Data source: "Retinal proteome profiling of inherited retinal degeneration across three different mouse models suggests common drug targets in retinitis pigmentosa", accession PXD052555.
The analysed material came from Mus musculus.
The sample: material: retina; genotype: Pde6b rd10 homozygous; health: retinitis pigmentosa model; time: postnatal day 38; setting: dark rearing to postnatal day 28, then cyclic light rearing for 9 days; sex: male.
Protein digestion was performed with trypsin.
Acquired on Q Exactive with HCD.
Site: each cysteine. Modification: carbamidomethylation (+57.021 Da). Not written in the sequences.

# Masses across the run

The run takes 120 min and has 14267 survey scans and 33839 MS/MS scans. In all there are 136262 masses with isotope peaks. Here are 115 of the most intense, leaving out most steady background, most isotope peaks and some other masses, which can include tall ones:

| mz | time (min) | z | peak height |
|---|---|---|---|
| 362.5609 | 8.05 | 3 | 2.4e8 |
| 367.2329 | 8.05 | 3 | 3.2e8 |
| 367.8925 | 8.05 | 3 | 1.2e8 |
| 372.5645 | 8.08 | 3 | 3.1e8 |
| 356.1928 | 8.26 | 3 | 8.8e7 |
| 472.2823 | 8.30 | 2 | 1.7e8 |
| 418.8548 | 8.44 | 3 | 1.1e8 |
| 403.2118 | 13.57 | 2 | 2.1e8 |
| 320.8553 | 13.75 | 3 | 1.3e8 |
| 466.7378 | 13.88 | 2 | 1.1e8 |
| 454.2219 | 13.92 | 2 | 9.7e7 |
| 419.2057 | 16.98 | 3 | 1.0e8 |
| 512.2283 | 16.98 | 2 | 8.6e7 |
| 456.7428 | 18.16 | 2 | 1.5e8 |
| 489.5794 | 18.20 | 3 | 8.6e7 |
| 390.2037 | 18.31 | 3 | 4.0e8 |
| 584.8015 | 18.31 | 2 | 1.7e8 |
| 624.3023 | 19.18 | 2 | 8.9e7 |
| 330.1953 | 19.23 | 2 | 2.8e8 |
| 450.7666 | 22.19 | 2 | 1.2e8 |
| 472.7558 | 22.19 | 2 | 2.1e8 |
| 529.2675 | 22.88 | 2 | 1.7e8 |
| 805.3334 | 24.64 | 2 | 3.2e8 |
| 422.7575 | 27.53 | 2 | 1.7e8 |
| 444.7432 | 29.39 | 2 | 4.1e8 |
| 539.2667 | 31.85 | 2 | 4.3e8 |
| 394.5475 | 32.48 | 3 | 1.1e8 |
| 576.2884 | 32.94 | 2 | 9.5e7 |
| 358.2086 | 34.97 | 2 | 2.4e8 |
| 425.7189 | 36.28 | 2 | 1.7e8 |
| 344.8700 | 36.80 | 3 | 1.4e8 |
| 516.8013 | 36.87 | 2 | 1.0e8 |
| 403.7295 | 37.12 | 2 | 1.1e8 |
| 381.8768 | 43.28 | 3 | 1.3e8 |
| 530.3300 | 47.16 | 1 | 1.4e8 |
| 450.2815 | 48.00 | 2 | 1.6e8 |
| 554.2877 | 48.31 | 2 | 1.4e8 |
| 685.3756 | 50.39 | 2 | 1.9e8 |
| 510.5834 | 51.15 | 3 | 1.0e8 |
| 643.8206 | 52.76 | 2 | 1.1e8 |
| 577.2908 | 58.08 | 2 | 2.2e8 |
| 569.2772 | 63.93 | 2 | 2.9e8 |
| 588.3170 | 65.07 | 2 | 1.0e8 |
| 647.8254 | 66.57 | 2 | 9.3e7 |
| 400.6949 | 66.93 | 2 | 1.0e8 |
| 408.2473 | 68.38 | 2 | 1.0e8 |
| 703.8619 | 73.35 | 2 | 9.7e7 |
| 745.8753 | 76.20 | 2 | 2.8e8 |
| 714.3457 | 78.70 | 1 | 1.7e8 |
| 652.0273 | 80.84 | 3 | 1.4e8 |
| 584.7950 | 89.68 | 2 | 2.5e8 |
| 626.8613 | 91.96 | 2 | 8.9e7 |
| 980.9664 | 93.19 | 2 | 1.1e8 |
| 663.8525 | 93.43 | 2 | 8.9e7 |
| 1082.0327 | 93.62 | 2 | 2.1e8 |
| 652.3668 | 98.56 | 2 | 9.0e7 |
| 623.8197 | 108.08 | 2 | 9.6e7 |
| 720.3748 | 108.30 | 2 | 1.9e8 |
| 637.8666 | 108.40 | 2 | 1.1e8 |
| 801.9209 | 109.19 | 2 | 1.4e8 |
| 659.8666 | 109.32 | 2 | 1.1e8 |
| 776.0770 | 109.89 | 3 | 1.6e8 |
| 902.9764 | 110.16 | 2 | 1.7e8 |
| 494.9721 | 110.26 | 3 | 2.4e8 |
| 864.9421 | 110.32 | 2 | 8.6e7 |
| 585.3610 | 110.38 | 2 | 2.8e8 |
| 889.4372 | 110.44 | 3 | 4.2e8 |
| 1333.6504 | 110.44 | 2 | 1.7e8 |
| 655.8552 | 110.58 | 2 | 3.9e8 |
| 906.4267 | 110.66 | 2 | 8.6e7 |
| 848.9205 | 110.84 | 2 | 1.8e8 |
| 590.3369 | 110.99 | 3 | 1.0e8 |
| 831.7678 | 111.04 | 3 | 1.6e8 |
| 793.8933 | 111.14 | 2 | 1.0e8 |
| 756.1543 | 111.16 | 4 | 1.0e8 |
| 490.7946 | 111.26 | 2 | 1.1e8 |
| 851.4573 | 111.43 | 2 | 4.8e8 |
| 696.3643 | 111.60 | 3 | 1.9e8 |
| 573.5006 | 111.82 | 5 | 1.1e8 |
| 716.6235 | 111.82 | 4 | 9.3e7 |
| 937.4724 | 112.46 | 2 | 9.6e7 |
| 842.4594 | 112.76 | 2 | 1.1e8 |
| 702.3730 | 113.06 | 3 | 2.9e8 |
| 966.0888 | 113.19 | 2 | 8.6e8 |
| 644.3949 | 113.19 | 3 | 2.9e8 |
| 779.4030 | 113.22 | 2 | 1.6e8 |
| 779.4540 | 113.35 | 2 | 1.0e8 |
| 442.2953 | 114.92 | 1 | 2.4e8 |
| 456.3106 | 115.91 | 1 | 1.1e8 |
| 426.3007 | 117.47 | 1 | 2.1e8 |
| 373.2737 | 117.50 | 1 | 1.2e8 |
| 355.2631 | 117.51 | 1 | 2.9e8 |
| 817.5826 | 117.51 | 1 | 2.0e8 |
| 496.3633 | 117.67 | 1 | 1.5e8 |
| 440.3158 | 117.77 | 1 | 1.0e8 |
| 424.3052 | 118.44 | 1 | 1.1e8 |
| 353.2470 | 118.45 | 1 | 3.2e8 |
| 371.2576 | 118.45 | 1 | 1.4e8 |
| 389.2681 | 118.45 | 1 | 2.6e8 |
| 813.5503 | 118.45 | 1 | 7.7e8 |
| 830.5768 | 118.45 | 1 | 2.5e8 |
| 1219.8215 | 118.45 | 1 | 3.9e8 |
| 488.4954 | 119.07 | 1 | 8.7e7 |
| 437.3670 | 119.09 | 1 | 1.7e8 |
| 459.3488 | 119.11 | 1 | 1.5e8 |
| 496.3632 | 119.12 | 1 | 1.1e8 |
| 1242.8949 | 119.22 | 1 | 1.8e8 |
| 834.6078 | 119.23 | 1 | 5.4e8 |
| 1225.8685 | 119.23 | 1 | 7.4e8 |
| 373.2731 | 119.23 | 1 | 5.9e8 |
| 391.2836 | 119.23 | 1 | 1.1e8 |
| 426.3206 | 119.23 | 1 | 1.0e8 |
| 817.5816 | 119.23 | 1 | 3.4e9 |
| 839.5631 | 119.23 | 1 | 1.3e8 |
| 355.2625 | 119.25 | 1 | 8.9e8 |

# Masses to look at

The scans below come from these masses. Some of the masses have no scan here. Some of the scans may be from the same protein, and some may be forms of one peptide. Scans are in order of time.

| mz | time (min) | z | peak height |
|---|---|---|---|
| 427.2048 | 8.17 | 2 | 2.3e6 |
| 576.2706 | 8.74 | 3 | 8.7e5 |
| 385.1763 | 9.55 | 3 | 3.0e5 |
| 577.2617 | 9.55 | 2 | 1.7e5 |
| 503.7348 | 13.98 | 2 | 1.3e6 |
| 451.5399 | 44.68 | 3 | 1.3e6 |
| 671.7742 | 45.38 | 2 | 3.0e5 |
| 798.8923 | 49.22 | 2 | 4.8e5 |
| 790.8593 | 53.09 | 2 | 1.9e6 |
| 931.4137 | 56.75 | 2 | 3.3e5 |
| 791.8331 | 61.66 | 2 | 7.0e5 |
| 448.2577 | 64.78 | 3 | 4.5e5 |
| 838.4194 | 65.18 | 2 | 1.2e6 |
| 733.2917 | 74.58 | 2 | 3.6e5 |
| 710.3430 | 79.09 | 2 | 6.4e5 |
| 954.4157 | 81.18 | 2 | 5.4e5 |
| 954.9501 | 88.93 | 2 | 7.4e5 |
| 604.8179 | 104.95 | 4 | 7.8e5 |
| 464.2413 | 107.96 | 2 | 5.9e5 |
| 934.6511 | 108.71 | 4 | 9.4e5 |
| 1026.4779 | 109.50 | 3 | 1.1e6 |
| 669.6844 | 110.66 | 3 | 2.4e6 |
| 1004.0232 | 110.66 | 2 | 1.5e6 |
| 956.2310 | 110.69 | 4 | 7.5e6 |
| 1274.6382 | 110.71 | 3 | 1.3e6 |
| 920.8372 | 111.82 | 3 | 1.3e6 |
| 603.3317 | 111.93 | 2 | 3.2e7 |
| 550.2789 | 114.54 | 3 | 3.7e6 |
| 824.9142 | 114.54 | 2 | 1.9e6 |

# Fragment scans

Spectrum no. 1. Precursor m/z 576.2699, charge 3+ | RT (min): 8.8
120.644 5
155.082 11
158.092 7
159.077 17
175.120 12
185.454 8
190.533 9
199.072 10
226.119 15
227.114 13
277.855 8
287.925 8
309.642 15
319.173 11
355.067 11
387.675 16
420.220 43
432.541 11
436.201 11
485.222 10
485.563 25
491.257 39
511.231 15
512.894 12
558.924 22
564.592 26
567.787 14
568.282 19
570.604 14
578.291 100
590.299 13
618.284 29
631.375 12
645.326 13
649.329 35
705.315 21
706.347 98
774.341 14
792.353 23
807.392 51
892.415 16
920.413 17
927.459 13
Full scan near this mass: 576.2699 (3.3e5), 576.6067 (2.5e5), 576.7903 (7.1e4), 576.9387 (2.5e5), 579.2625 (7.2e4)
Candidate peptides:
#1 SRTGSESSQTGASATSGR, 99%
Protein: Eukaryotic translation initiation factor 4B (Eif4b, Q8BGD9)
Matched peaks: [(578.291, "y_6+"), (706.347, "y_8+"), (807.392, "y_9+"), (420.220, "y_4+"), (491.257, "y_5+"), (649.329, "y_7+"), (618.284, "b_6+"), (792.353, "b_8+"), (705.315, "b_7+"), (920.413, "b_9+"), (159.077, "internal-TG"), (892.415, "a_9+"), (387.675, "b_8-H2O++"), (511.231, "b_10++"), (309.642, "b_6++"), (570.604, "prec-NH3+++"), (774.341, "b_8-H2O+"), (227.114, "b_2-NH3+"), (175.120, "y_1+"), (319.173, "y_3+"), (158.092, "y_1-NH3+")]

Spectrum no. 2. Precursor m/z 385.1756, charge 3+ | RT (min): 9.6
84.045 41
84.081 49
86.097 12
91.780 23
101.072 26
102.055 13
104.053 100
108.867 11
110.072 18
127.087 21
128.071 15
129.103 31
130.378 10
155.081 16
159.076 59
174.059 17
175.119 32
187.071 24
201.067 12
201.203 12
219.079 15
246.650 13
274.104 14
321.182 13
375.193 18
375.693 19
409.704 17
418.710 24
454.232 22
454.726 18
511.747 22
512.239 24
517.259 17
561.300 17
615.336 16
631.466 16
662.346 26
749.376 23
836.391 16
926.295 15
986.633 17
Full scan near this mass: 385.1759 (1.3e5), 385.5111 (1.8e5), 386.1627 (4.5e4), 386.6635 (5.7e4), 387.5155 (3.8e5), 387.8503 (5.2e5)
Candidate peptides:
#1 MDASSTEERK, 99%
Protein: Secretagogin (Scgn, Q91WD9)
Matched peaks: [(104.053, "immonium M"), (84.081, "immonium K-NH3"), (84.045, "immonium E-H2O"), (129.103, "y_1-H2O+"), (662.346, "y_5+"), (418.710, "y_7++"), (749.376, "y_6+"), (454.232, "y_8++"), (511.747, "y_9++"), (375.193, "y_6++"), (561.300, "y_4+"), (409.704, "y_7-H2O++"), (219.079, "a_2+"), (274.104, "internal-DAS"), (102.055, "immonium E")]

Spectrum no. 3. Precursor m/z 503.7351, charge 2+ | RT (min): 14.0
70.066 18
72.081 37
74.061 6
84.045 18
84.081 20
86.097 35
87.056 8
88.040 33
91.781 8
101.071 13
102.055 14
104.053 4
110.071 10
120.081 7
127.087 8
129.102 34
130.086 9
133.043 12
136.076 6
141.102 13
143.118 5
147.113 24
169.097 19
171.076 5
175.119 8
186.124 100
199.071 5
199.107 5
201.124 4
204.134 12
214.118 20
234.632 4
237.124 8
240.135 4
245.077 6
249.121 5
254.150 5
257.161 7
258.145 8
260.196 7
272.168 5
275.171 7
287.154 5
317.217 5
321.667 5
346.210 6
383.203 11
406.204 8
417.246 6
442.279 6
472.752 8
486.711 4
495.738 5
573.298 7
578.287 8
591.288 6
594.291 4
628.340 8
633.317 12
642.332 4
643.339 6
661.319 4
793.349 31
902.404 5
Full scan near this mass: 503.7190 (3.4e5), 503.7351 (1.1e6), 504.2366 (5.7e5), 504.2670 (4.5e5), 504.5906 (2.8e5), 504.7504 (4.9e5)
Candidate peptides:
#1 NVCSEAAQK, 99%
Protein: Ribulose-phosphate 3-epimerase (Rpe, Q8VEE0)
Matched peaks: [(186.124, "a_2+"), (72.081, "immonium V"), (129.102, "y_1-H2O+"), (793.349, "y_7+"), (147.113, "y_1+"), (214.118, "b_2+"), (84.081, "immonium K-NH3"), (84.045, "immonium E-H2O"), (102.055, "immonium E"), (101.071, "immonium Q"), (133.043, "immonium C(cam)"), (633.317, "y_6+"), (130.086, "y_1-NH3+"), (87.056, "a_1+"), (258.145, "y_2-NH3+"), (275.171, "y_2+"), (257.161, "y_2-H2O+"), (346.210, "y_3+"), (417.246, "y_4+")]

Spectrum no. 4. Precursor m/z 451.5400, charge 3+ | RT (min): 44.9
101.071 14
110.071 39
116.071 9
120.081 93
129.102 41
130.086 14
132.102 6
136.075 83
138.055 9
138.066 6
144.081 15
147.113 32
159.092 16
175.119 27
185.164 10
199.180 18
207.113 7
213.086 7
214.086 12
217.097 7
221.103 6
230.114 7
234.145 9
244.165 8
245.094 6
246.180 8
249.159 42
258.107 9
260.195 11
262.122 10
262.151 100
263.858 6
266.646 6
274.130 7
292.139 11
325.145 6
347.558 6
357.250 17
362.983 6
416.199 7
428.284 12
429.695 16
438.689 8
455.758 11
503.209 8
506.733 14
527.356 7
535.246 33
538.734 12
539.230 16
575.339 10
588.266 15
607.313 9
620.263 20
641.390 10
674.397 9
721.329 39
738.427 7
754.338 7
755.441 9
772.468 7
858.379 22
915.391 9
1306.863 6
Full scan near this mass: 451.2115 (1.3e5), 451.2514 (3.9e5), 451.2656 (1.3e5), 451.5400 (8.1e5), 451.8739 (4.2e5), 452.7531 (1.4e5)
Candidate peptides:
#1 IYAM(ox)HWGTDSR, 99%
Protein: Guanine nucleotide-binding protein G(I)/G(S)/G(T) subunit beta-1 (Gnb1, P62874) (or a close relative)
Matched peaks: [(262.151, "y_2+"), (136.075, "immonium Y"), (249.159, "a_2+"), (721.329, "y_6+"), (110.071, "immonium H"), (535.246, "y_5+"), (175.119, "y_1+"), (858.379, "y_7+"), (620.263, "y_10++"), (429.695, "y_7++"), (159.092, "immonium W"), (588.266, "y_10-CH4SO++"), (506.733, "y_9-CH4SO++"), (538.734, "y_9++"), (503.209, "y_8++")]

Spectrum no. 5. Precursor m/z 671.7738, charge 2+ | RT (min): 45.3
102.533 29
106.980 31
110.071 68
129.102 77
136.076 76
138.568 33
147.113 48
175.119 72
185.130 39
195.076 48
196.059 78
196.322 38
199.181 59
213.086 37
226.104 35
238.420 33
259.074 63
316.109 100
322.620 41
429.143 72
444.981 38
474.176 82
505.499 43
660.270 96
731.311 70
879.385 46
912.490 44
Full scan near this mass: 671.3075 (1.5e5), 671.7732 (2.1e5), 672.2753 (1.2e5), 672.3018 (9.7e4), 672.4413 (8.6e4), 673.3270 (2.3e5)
Candidate peptides:
#1 EM(ox)STFASVGTHC, 90%
Protein: Prosaposin receptor GPR37 (Gpr37, Q9QY42)
Matched peaks: [(316.109, "y_2+"), (660.270, "y_6+"), (474.176, "y_4+"), (731.311, "y_7+"), (110.071, "immonium H"), (259.074, "b_2-H2O+"), (213.086, "b_2-CH4SO+")]

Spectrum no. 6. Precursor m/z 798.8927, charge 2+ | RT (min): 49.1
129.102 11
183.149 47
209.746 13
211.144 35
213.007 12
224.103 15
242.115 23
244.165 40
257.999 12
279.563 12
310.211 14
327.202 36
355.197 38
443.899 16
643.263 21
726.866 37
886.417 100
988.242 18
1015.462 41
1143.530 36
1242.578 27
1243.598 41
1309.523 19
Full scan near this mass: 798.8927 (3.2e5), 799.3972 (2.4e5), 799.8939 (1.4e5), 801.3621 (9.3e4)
Candidate peptides:
#1 GSPIVQEPEEASEPK, 99%
Protein: Ankyrin-2 (Ank2, Q8C8R3)
Matched peaks: [(886.417, "y_8+"), (183.149, "internal-PI-CO"), (1015.462, "y_9+"), (244.165, "y_2+"), (355.197, "b_4+"), (726.866, "y_13++"), (327.202, "a_4+"), (1143.530, "y_10+"), (211.144, "internal-PI"), (1242.578, "y_11+"), (242.115, "b_3+"), (643.263, "internal-PEEASE"), (224.103, "b_3-H2O+"), (310.211, "internal-PIV"), (129.102, "y_1-H2O+")]

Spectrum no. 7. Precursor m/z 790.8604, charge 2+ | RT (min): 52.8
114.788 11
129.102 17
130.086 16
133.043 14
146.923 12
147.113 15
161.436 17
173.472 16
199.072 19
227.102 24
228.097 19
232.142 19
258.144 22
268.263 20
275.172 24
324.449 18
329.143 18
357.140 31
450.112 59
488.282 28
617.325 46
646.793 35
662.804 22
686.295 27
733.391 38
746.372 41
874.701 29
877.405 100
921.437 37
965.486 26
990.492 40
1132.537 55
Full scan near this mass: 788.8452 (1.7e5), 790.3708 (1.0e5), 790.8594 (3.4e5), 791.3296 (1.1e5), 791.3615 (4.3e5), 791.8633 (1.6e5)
Candidate peptides:
#1 SGTEDTLMEENVQK, 99%
Protein: Secretagogin (Scgn, Q91WD9)
Matched peaks: [(877.405, "y_7+"), (617.325, "y_5+"), (746.372, "y_6+"), (990.492, "y_8+"), (357.140, "b_4-H2O+"), (488.282, "y_4+"), (686.295, "b_7-H2O+"), (275.172, "y_2+"), (258.144, "y_2-NH3+"), (228.097, "b_3-H2O+"), (129.102, "y_1-H2O+"), (130.086, "y_1-NH3+"), (147.113, "y_1+")]

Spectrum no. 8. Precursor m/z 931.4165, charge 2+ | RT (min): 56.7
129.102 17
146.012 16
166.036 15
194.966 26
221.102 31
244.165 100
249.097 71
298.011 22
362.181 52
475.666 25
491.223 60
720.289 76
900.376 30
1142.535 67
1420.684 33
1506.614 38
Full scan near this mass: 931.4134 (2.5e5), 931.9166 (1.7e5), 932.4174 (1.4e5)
Candidate peptides:
#1 (pyro)-QHLENDPGSNEDADIPK, 90%
Protein: Thioredoxin-like protein 1 (Txnl1, Q8CDN6)
Matched peaks: [(244.165, "y_2+"), (720.289, "b_6+"), (249.097, "b_2+"), (1142.535, "y_11+"), (491.223, "b_4+"), (362.181, "b_3+"), (221.102, "a_2+"), (129.102, "y_1-H2O+")]

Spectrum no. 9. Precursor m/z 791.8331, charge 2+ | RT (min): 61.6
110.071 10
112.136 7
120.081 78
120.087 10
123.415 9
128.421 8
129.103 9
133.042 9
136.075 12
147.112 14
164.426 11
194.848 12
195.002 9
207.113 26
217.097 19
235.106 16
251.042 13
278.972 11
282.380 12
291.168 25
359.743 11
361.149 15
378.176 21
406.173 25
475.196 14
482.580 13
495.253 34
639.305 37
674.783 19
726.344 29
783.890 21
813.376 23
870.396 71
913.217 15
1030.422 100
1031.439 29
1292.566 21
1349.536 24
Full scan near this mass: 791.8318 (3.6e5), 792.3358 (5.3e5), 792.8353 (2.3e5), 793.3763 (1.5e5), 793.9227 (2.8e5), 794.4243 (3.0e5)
Candidate peptides:
#1 FSGGGFCGSSGSGFGSK, 99%
Protein: Keratin, type II cytoskeletal 1 (Krt1, P04104) (or a close relative), a common contaminant
Matched peaks: [(1030.422, "y_11+"), (120.081, "immonium F"), (870.396, "y_10+"), (639.305, "y_7+"), (495.253, "y_5+"), (726.344, "y_8+"), (207.113, "a_2+"), (406.173, "b_5+"), (291.168, "y_3+"), (1349.536, "b_15+"), (813.376, "y_9+"), (378.176, "a_5+"), (674.783, "y_15++"), (217.097, "b_2-H2O+"), (235.106, "b_2+"), (147.112, "y_1+"), (133.042, "immonium C(cam)"), (129.103, "y_1-H2O+")]

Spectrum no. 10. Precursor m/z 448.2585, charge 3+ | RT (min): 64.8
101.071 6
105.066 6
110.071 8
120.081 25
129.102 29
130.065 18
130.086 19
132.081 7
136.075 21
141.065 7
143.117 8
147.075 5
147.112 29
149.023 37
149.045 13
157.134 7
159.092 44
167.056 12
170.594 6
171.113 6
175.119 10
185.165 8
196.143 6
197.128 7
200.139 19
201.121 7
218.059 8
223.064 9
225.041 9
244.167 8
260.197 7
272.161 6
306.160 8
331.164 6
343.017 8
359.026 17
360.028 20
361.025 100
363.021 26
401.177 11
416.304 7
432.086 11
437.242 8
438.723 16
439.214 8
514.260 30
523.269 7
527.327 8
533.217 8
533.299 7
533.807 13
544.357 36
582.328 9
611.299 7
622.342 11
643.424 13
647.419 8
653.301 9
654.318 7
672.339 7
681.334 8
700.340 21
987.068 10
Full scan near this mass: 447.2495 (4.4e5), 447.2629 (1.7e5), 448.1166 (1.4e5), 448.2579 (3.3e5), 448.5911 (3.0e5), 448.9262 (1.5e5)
Candidate peptides:
#1 DRELWVQRLK, 99%
Protein: Ubiquitin-fold modifier-conjugating enzyme 1 (Ufc1, Q9CR09)
Matched peaks: [(159.092, "immonium W"), (544.357, "y_4+"), (514.260, "b_4+"), (129.102, "y_1-H2O+"), (147.112, "y_1+"), (700.340, "b_5+"), (200.139, "y_3-NH3++"), (130.086, "y_1-NH3+"), (643.424, "y_5+"), (401.177, "b_3+"), (527.327, "y_4-NH3+"), (260.197, "y_2+"), (101.071, "immonium Q")]

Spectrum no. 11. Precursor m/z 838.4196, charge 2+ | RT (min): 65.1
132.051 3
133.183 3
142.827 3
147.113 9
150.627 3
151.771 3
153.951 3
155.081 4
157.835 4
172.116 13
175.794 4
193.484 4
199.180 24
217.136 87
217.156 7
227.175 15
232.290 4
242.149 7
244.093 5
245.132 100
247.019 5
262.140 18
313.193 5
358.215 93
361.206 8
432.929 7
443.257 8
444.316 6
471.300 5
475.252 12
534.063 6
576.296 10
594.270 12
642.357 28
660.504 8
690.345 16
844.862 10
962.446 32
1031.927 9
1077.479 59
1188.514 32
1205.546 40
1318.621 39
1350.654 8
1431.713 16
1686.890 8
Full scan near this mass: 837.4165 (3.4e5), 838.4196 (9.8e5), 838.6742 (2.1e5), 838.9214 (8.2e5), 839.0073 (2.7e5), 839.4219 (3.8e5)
Candidate peptides:
#1 MILIQDGSQNTNVDK, 99%
Protein: Far upstream element-binding protein 2 (Khsrp, Q3U0V1)
Matched peaks: [(245.132, "b_2+"), (358.215, "b_3+"), (217.136, "a_2+"), (1077.479, "y_10+"), (1205.546, "y_11+"), (1318.621, "y_12+"), (1188.514, "y_11-NH3+"), (962.446, "y_9+"), (199.180, "internal-IL-CO"), (262.140, "y_2+"), (1431.713, "y_13+"), (690.345, "y_6+"), (227.175, "internal-IL"), (594.270, "y_11-H2O++"), (475.252, "y_4+"), (576.296, "y_5+"), (147.113, "y_1+"), (361.206, "y_3+"), (242.149, "internal-IQ"), (471.300, "b_4+"), (244.093, "internal-QD")]

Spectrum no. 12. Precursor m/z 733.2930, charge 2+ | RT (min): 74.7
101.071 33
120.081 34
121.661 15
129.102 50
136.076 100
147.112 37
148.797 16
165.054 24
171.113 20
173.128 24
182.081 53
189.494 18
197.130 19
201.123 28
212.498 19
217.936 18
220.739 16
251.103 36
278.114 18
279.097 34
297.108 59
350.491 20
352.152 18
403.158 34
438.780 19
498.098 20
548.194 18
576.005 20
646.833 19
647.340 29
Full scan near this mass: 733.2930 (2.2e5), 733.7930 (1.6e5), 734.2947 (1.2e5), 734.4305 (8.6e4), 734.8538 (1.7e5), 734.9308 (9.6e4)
Candidate peptides: no confident match

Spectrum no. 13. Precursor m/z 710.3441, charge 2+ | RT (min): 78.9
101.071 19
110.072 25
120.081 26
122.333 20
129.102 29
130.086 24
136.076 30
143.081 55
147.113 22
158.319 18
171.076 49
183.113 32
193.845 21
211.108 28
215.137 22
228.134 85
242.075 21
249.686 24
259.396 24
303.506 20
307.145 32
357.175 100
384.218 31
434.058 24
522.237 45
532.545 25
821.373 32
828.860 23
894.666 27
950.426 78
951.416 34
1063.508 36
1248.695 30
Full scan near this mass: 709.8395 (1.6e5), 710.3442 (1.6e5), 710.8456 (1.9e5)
Candidate peptides:
#1 LNEIEDALSQCK, 99%
Protein: Keratin, type II cytoskeletal 1 (Krt1, P04104) (or a close relative), a common contaminant
Matched peaks: [(357.175, "b_3+"), (228.134, "b_2+"), (950.426, "y_8+"), (522.237, "y_4+"), (1063.508, "y_9+"), (307.145, "y_2+"), (821.373, "y_7+"), (129.102, "y_1-H2O+"), (211.108, "b_2-NH3+"), (130.086, "y_1-NH3+"), (147.113, "y_1+"), (101.071, "immonium Q")]

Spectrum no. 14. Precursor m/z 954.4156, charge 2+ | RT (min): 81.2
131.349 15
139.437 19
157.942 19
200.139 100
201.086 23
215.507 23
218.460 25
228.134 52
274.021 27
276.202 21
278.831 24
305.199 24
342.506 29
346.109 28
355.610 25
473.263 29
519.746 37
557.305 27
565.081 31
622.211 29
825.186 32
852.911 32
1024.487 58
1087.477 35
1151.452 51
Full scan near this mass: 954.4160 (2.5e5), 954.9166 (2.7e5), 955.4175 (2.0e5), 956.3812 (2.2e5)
Candidate peptides:
#1 NISEAELEEYTSTM(ox)M(ox)K, 60%
Protein: Secretagogin (Scgn, Q91WD9), if the peptide is right
Matched peaks: [(200.139, "a_2+"), (228.134, "b_2+"), (1151.452, "y_9+")]

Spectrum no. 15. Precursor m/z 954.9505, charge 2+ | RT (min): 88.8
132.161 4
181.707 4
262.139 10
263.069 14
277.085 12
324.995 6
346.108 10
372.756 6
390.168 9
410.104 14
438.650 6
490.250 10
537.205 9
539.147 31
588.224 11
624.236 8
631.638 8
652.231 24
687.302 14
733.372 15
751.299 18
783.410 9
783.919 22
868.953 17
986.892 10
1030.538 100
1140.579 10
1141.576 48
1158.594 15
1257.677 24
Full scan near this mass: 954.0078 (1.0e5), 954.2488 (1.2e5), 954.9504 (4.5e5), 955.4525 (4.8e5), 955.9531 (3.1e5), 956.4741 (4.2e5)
Candidate peptides:
#1 DM(ox)M(ox)ELVQPSISGVDLDK, 99%
Protein: Secretagogin (Scgn, Q91WD9)
Matched peaks: [(1030.538, "y_10+"), (1141.576, "y_11-NH3+"), (539.147, "b_4+"), (1257.677, "y_12+"), (652.231, "b_5+"), (751.299, "b_6+"), (1158.594, "y_11+"), (733.372, "y_7+"), (687.302, "b_6-CH4SO+"), (410.104, "b_3+"), (263.069, "b_2+"), (277.085, "internal-M(ox)E"), (1140.579, "y_11-H2O+"), (346.108, "b_3-CH4SO+"), (490.250, "y_4+"), (262.139, "y_2+"), (537.205, "internal-M(ox)M(ox)EL"), (390.168, "internal-M(ox)EL"), (624.236, "a_5+")]

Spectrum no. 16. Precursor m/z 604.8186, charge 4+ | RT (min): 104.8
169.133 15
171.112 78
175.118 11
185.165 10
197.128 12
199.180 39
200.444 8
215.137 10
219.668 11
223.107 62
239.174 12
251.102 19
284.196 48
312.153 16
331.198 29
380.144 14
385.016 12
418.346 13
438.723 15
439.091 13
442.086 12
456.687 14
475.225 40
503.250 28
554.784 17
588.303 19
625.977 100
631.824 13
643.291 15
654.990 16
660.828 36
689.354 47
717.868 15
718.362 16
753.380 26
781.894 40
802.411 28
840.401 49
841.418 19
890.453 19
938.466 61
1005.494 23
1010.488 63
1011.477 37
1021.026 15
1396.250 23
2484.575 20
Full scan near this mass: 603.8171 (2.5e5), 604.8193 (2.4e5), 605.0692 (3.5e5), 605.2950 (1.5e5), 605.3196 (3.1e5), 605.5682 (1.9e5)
Candidate peptides:
#1 VALIGSPVDLTYRYDHLGDSPK, 90%
Protein: NADH-ubiquinone oxidoreductase 75 kDa subunit, mitochondrial (Ndufs1, Q91VD9)
Matched peaks: [(625.977, "y_16+++"), (171.112, "b_2+"), (1010.488, "y_18++"), (938.466, "y_16++"), (840.401, "y_14++"), (284.196, "b_3+"), (689.354, "internal-PVDLTY"), (331.198, "y_3+"), (503.250, "y_5+"), (753.380, "y_7+"), (654.990, "y_17+++"), (312.153, "internal-PVD")]

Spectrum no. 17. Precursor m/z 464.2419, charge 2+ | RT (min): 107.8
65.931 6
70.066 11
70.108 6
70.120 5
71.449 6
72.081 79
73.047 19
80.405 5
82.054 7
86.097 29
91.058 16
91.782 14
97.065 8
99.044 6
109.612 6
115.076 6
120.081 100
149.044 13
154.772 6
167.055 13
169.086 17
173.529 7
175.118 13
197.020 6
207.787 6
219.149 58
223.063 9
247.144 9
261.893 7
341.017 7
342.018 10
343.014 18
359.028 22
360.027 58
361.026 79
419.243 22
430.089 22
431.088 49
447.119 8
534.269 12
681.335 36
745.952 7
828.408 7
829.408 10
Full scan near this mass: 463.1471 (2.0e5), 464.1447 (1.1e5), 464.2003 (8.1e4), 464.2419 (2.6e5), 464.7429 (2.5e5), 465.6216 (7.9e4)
Candidate peptides:
#1 VFFDLMR, 99%
Protein: Ras-related protein Ral-A (Rala, P63321) (or a close relative)
Matched peaks: [(120.081, "immonium F"), (72.081, "immonium V"), (219.149, "a_2+"), (681.335, "y_5+"), (86.097, "immonium L/I"), (419.243, "y_3+"), (175.118, "y_1+"), (534.269, "y_4+"), (247.144, "b_2+"), (828.408, "y_6+")]

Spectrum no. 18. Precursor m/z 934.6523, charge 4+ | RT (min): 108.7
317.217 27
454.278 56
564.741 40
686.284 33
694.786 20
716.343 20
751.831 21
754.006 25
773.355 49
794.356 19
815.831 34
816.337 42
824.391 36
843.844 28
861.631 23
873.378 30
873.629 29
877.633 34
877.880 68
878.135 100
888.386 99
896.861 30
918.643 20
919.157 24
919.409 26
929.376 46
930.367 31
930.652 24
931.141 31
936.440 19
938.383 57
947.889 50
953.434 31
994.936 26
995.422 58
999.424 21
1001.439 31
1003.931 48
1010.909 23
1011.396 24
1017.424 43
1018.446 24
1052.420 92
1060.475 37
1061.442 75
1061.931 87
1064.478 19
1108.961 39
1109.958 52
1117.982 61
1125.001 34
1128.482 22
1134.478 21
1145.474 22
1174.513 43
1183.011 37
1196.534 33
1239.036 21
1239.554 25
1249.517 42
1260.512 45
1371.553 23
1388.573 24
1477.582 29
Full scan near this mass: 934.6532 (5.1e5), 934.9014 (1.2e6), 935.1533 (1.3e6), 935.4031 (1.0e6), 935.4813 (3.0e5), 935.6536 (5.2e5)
Candidate peptides:
#1 (ac)-ADPRQEFDTMEDHAGDYTLLQDQEGDM(ox)DHGLK, 90%
Protein: Microtubule-associated protein tau (Mapt, P10637)
Matched peaks: [(878.135, "y_30++++ 2nd isotope"), (888.386, "y_8+"), (1052.420, "b_18-H2O++"), (1061.442, "b_18++"), (877.880, "y_30++++ isotope"), (1117.982, "b_19++"), (454.278, "y_4+"), (773.355, "internal-PRQEFD"), (929.376, "b_16++"), (1260.512, "y_11+"), (1174.513, "b_20++"), (1017.424, "y_9+"), (564.741, "y_10-NH3++"), (1108.961, "b_19-H2O++"), (824.391, "y_8-CH4SO+"), (877.633, "y_30++++"), (686.284, "y_12-NH3++"), (1001.439, "b_8+"), (953.434, "y_9-CH4SO+"), (1477.582, "b_12+"), (317.217, "y_3+"), (1388.573, "y_12+"), (1010.909, "b_17++"), (1371.553, "y_12-NH3+"), (1128.482, "y_10-NH3+"), (1145.474, "y_10+"), (999.424, "y_9-H2O+"), (694.786, "y_12++"), (716.343, "y_6+")]

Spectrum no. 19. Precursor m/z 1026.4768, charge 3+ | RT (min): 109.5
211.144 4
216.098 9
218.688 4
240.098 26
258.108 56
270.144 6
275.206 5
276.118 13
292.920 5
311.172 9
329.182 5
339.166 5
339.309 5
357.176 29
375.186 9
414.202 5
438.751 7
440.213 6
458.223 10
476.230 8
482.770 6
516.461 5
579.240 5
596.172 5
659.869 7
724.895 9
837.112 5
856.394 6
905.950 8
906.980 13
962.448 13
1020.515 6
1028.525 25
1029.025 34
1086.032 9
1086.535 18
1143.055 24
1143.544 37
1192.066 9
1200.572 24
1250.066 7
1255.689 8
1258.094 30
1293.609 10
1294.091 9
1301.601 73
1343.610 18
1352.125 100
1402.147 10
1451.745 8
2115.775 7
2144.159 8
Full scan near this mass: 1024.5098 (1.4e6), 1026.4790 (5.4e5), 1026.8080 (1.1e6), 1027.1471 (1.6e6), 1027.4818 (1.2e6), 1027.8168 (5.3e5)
Candidate peptides:
#1 SSTVTSDDNDNEYTTELELSPFSTIRR, 90%
Protein: Prosaposin receptor GPR37 (Gpr37, Q9QY42)
Matched peaks: [(1352.125, "y_23++"), (1301.601, "y_22++"), (258.108, "b_3-H2O+"), (1029.025, "y_17++ isotope"), (1258.094, "y_21++"), (357.176, "b_4-H2O+"), (1028.525, "y_17++"), (1200.572, "y_20++"), (1143.055, "y_19++"), (1343.610, "y_23-NH3++"), (1086.535, "y_18++ isotope"), (276.118, "b_3+"), (906.980, "y_15++"), (458.223, "b_5-H2O+"), (375.186, "b_4+"), (1086.032, "y_18++"), (1192.066, "y_20-NH3++"), (476.230, "b_5+"), (659.869, "y_11++"), (438.751, "y_7++")]

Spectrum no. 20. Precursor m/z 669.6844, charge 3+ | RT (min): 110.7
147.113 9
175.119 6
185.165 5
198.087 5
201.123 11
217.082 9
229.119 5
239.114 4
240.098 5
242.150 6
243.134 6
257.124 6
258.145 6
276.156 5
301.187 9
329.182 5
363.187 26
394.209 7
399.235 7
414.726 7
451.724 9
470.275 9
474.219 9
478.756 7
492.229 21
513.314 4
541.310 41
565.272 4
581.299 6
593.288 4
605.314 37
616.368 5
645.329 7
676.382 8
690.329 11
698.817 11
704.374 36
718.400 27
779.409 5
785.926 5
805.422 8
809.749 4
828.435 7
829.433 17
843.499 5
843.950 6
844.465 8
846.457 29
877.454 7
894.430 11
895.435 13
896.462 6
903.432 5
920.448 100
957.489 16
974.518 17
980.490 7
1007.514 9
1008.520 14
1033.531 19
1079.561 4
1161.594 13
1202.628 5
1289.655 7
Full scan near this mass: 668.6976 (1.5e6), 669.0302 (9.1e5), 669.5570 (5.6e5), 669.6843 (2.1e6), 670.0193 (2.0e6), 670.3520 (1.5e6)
Candidate peptides:
#1 RLEAAYTDLQQILESEK, 99%
Protein: Tubulin-specific chaperone A (Tbca, P48428)
Matched peaks: [(920.448, "b_8+"), (541.310, "b_5+"), (605.314, "y_5+"), (704.374, "b_6+"), (846.457, "y_7+"), (718.400, "y_6+"), (363.187, "y_3+"), (492.229, "y_4+"), (1033.531, "b_9+"), (974.518, "y_8+"), (829.433, "y_7-NH3+"), (957.489, "y_8-NH3+"), (1161.594, "b_10+"), (201.123, "internal-DL-CO"), (217.082, "internal-TD"), (147.113, "y_1+"), (474.219, "y_4-H2O+"), (451.724, "b_8-H2O++"), (470.275, "b_4+"), (676.382, "a_6+"), (805.422, "b_7+"), (414.726, "y_7-H2O++"), (645.329, "b_11++"), (1289.655, "b_11+"), (478.756, "y_8-H2O++"), (394.209, "b_7-H2O++"), (399.235, "b_3+"), (243.134, "internal-LE"), (242.150, "internal-LQ"), (258.145, "y_2-H2O+"), (581.299, "b_10++"), (257.124, "internal-QQ"), (229.119, "internal-DL"), (1202.628, "y_10+"), (276.156, "y_2+"), (513.314, "a_5+")]
Further peaks fit a co-eluting peptide: ASGIIDTLFQDR, 2+, precursor 668.35. Ions: y_1+ 175.119, b_4+ 329.182, y_4+ 565.272, y_6+ 779.409, y_7+ 894.430, y_8+ 1007.514

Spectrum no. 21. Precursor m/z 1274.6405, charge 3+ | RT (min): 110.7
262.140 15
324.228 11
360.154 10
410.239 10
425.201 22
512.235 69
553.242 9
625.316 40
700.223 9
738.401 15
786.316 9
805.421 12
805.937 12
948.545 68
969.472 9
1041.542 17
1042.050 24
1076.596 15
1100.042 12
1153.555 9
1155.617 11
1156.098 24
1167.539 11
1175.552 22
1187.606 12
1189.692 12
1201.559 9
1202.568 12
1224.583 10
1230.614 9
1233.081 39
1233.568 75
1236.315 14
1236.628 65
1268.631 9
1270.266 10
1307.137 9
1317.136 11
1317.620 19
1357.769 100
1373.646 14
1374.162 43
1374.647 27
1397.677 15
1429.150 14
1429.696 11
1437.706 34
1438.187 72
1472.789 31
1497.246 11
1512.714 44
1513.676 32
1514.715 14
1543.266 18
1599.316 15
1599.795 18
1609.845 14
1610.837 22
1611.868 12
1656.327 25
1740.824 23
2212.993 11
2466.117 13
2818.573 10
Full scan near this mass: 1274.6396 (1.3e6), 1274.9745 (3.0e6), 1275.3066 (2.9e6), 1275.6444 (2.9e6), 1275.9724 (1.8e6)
Candidate peptides:
#1 DFPIANGDRQSPVDIDTATAQHDPALQPLLISYDK, 90%
Protein: Carbonic anhydrase 2 (Ca2, P00920)
Matched peaks: [(1357.769, "y_12+"), (512.235, "y_4+"), (948.545, "y_8+"), (1512.714, "b_14+"), (625.316, "y_5+"), (1233.081, "b_23++"), (1437.706, "b_27++"), (1472.789, "y_13+"), (1042.050, "y_19++ isotope"), (1740.824, "b_16+"), (1610.837, "y_14+ isotope"), (425.201, "y_3+"), (1175.552, "b_22++"), (1041.542, "y_19++"), (262.140, "y_2+"), (1076.596, "y_9+"), (1599.316, "b_30++"), (738.401, "y_6+"), (1397.677, "b_13+"), (1429.150, "b_27-NH3++"), (1373.646, "b_26++"), (1609.845, "y_14+"), (805.421, "y_14++"), (1202.568, "b_11+ isotope"), (1189.692, "y_10+"), (1155.617, "y_21++"), (1317.136, "b_25++"), (324.228, "internal-PLL"), (360.154, "b_3+"), (410.239, "internal-PALQ"), (1268.631, "prec-H2O+++"), (1201.559, "b_11+")]

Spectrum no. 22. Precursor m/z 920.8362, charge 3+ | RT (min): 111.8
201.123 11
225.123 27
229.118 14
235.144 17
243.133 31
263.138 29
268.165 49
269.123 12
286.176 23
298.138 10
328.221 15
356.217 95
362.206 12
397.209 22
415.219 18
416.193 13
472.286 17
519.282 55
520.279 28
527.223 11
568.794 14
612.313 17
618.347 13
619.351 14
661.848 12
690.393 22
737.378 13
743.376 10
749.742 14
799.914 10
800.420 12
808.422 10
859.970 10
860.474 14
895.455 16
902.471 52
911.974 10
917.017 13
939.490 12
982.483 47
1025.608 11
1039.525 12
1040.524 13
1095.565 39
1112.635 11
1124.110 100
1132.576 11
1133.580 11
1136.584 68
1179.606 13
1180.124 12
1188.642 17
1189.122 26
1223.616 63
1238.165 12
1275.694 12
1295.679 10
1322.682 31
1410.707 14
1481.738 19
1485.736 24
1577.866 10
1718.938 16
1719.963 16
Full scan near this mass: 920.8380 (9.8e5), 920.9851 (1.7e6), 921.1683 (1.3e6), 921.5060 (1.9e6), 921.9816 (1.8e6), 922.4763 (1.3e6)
Candidate peptides:
#1 VSVVEPGNFIAATSLYSPERIQAIAK, 90%
Protein: D-beta-hydroxybutyrate dehydrogenase, mitochondrial (Bdh1, Q80XN0)
Matched peaks: [(1124.110, "y_21++"), (268.165, "b_3-H2O+"), (1095.565, "b_11-H2O+"), (1322.682, "y_25-NH3++"), (286.176, "b_3+"), (415.219, "internal-SVVE"), (1188.642, "y_22++"), (1718.938, "y_16+"), (860.474, "y_16++ isotope"), (416.193, "internal-PGNF"), (1179.606, "y_22-H2O++"), (269.123, "internal-PGN"), (1180.124, "b_22++"), (1238.165, "y_23++"), (1275.694, "y_11+"), (1025.608, "y_9+"), (1112.635, "y_10+"), (201.123, "y_2-NH3+"), (859.970, "y_16++")]

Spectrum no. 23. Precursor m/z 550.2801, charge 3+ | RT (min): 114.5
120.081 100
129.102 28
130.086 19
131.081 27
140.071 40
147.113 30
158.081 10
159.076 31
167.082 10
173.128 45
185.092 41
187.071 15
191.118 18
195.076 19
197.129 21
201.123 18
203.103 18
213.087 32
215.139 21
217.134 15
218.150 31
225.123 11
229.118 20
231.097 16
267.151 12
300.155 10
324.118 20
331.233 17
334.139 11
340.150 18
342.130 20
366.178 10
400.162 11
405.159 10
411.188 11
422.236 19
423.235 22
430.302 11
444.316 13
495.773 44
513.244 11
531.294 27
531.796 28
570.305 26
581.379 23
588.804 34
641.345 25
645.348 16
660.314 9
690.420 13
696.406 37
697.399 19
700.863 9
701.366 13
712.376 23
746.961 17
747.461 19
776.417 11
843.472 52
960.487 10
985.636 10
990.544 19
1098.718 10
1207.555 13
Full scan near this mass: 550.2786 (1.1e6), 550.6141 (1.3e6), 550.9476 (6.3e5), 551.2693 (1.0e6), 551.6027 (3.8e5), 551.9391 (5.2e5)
Candidate peptides:
#1 ETELDAFFDHLLAK, 99%
Protein: Secretagogin (Scgn, Q91WD9)
Matched peaks: [(120.081, "immonium F"), (843.472, "y_7+"), (495.773, "y_8++"), (696.406, "y_6+"), (588.804, "y_10++"), (213.087, "b_2-H2O+"), (159.076, "internal-DA-CO"), (218.150, "y_2+"), (147.113, "y_1+"), (129.102, "y_1-H2O+"), (531.796, "y_9++ isotope"), (531.294, "y_9++"), (581.379, "y_5+"), (342.130, "b_3-H2O+"), (229.118, "internal-LD"), (990.544, "y_8+"), (422.236, "y_7++"), (130.086, "y_1-NH3+"), (201.123, "y_2-NH3+"), (203.103, "a_2+"), (331.233, "y_3+"), (645.348, "y_11++"), (231.097, "b_2+"), (187.071, "internal-DA"), (701.366, "y_12-NH3++"), (444.316, "y_4+"), (513.244, "internal-FDHL"), (400.162, "internal-FDH"), (334.139, "internal-DAF"), (300.155, "internal-LDA"), (366.178, "internal-DHL"), (700.863, "y_12-H2O++")]

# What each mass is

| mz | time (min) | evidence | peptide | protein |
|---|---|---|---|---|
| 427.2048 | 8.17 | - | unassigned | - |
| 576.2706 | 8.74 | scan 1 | SRTGSESSQTGASATSGR | Eif4b |
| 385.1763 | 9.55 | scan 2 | MDASSTEERK | Scgn |
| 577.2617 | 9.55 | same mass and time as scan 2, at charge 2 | MDASSTEERK | Scgn |
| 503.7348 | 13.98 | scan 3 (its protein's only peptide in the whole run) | NVCSEAAQK | Rpe (rests on one peptide) |
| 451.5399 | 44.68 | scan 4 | IYAM(ox)HWGTDSR | Gnb1 (or a close relative) |
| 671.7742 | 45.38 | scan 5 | EM(ox)STFASVGTHC | Gpr37 |
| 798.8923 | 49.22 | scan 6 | GSPIVQEPEEASEPK | Ank2 |
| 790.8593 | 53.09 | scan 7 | SGTEDTLMEENVQK | Scgn |
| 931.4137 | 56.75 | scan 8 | (pyro)-QHLENDPGSNEDADIPK | Txnl1 |
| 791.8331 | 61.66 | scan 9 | FSGGGFCGSSGSGFGSK | Krt1 (or a close relative), a contaminant |
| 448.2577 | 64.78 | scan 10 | DRELWVQRLK | Ufc1 |
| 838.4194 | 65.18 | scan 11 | MILIQDGSQNTNVDK | Khsrp |
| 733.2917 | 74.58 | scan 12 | unassigned | - |
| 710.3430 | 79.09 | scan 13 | LNEIEDALSQCK | Krt1 (or a close relative), a contaminant |
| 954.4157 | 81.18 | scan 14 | NISEAELEEYTSTM(ox)M(ox)K (uncertain) | Scgn, if the peptide is right |
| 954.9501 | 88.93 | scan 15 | DM(ox)M(ox)ELVQPSISGVDLDK | Scgn |
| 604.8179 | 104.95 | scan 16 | VALIGSPVDLTYRYDHLGDSPK | Ndufs1 |
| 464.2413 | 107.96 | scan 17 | VFFDLMR | Rala (or a close relative) |
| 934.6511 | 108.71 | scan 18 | (ac)-ADPRQEFDTMEDHAGDYTLLQDQEGDM(ox)DHGLK | Mapt |
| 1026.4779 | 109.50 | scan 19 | SSTVTSDDNDNEYTTELELSPFSTIRR | Gpr37 |
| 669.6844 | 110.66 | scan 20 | RLEAAYTDLQQILESEK | Tbca |
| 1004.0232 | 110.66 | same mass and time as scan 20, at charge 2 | RLEAAYTDLQQILESEK | Tbca |
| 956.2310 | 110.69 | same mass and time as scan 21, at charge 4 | DFPIANGDRQSPVDIDTATAQHDPALQPLLISYDK | Ca2 |
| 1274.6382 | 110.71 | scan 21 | DFPIANGDRQSPVDIDTATAQHDPALQPLLISYDK | Ca2 |
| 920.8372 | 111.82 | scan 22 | VSVVEPGNFIAATSLYSPERIQAIAK | Bdh1 |
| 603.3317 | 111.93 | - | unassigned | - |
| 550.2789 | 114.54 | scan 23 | ETELDAFFDHLLAK | Scgn |
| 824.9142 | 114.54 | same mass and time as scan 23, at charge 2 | ETELDAFFDHLLAK | Scgn |

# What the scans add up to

- Scans 2, 7, 15 and 23: 4 peptides of Secretagogin (Scgn, Q91WD9). These scans cover residues 34-61, 190-199 and 228-244 of its 276 residues. Scan 14 may belong here too.
- Scans 5 and 19: 2 peptides of Prosaposin receptor GPR37 (Gpr37, Q9QY42). These scans cover residues 562-600 of its 600 residues.
- Scans 9 and 13: 2 peptides of Keratin, type II cytoskeletal 1 (Krt1, P04104), a common contaminant. These scans cover residues 50-66 and 452-463 of its 637 residues.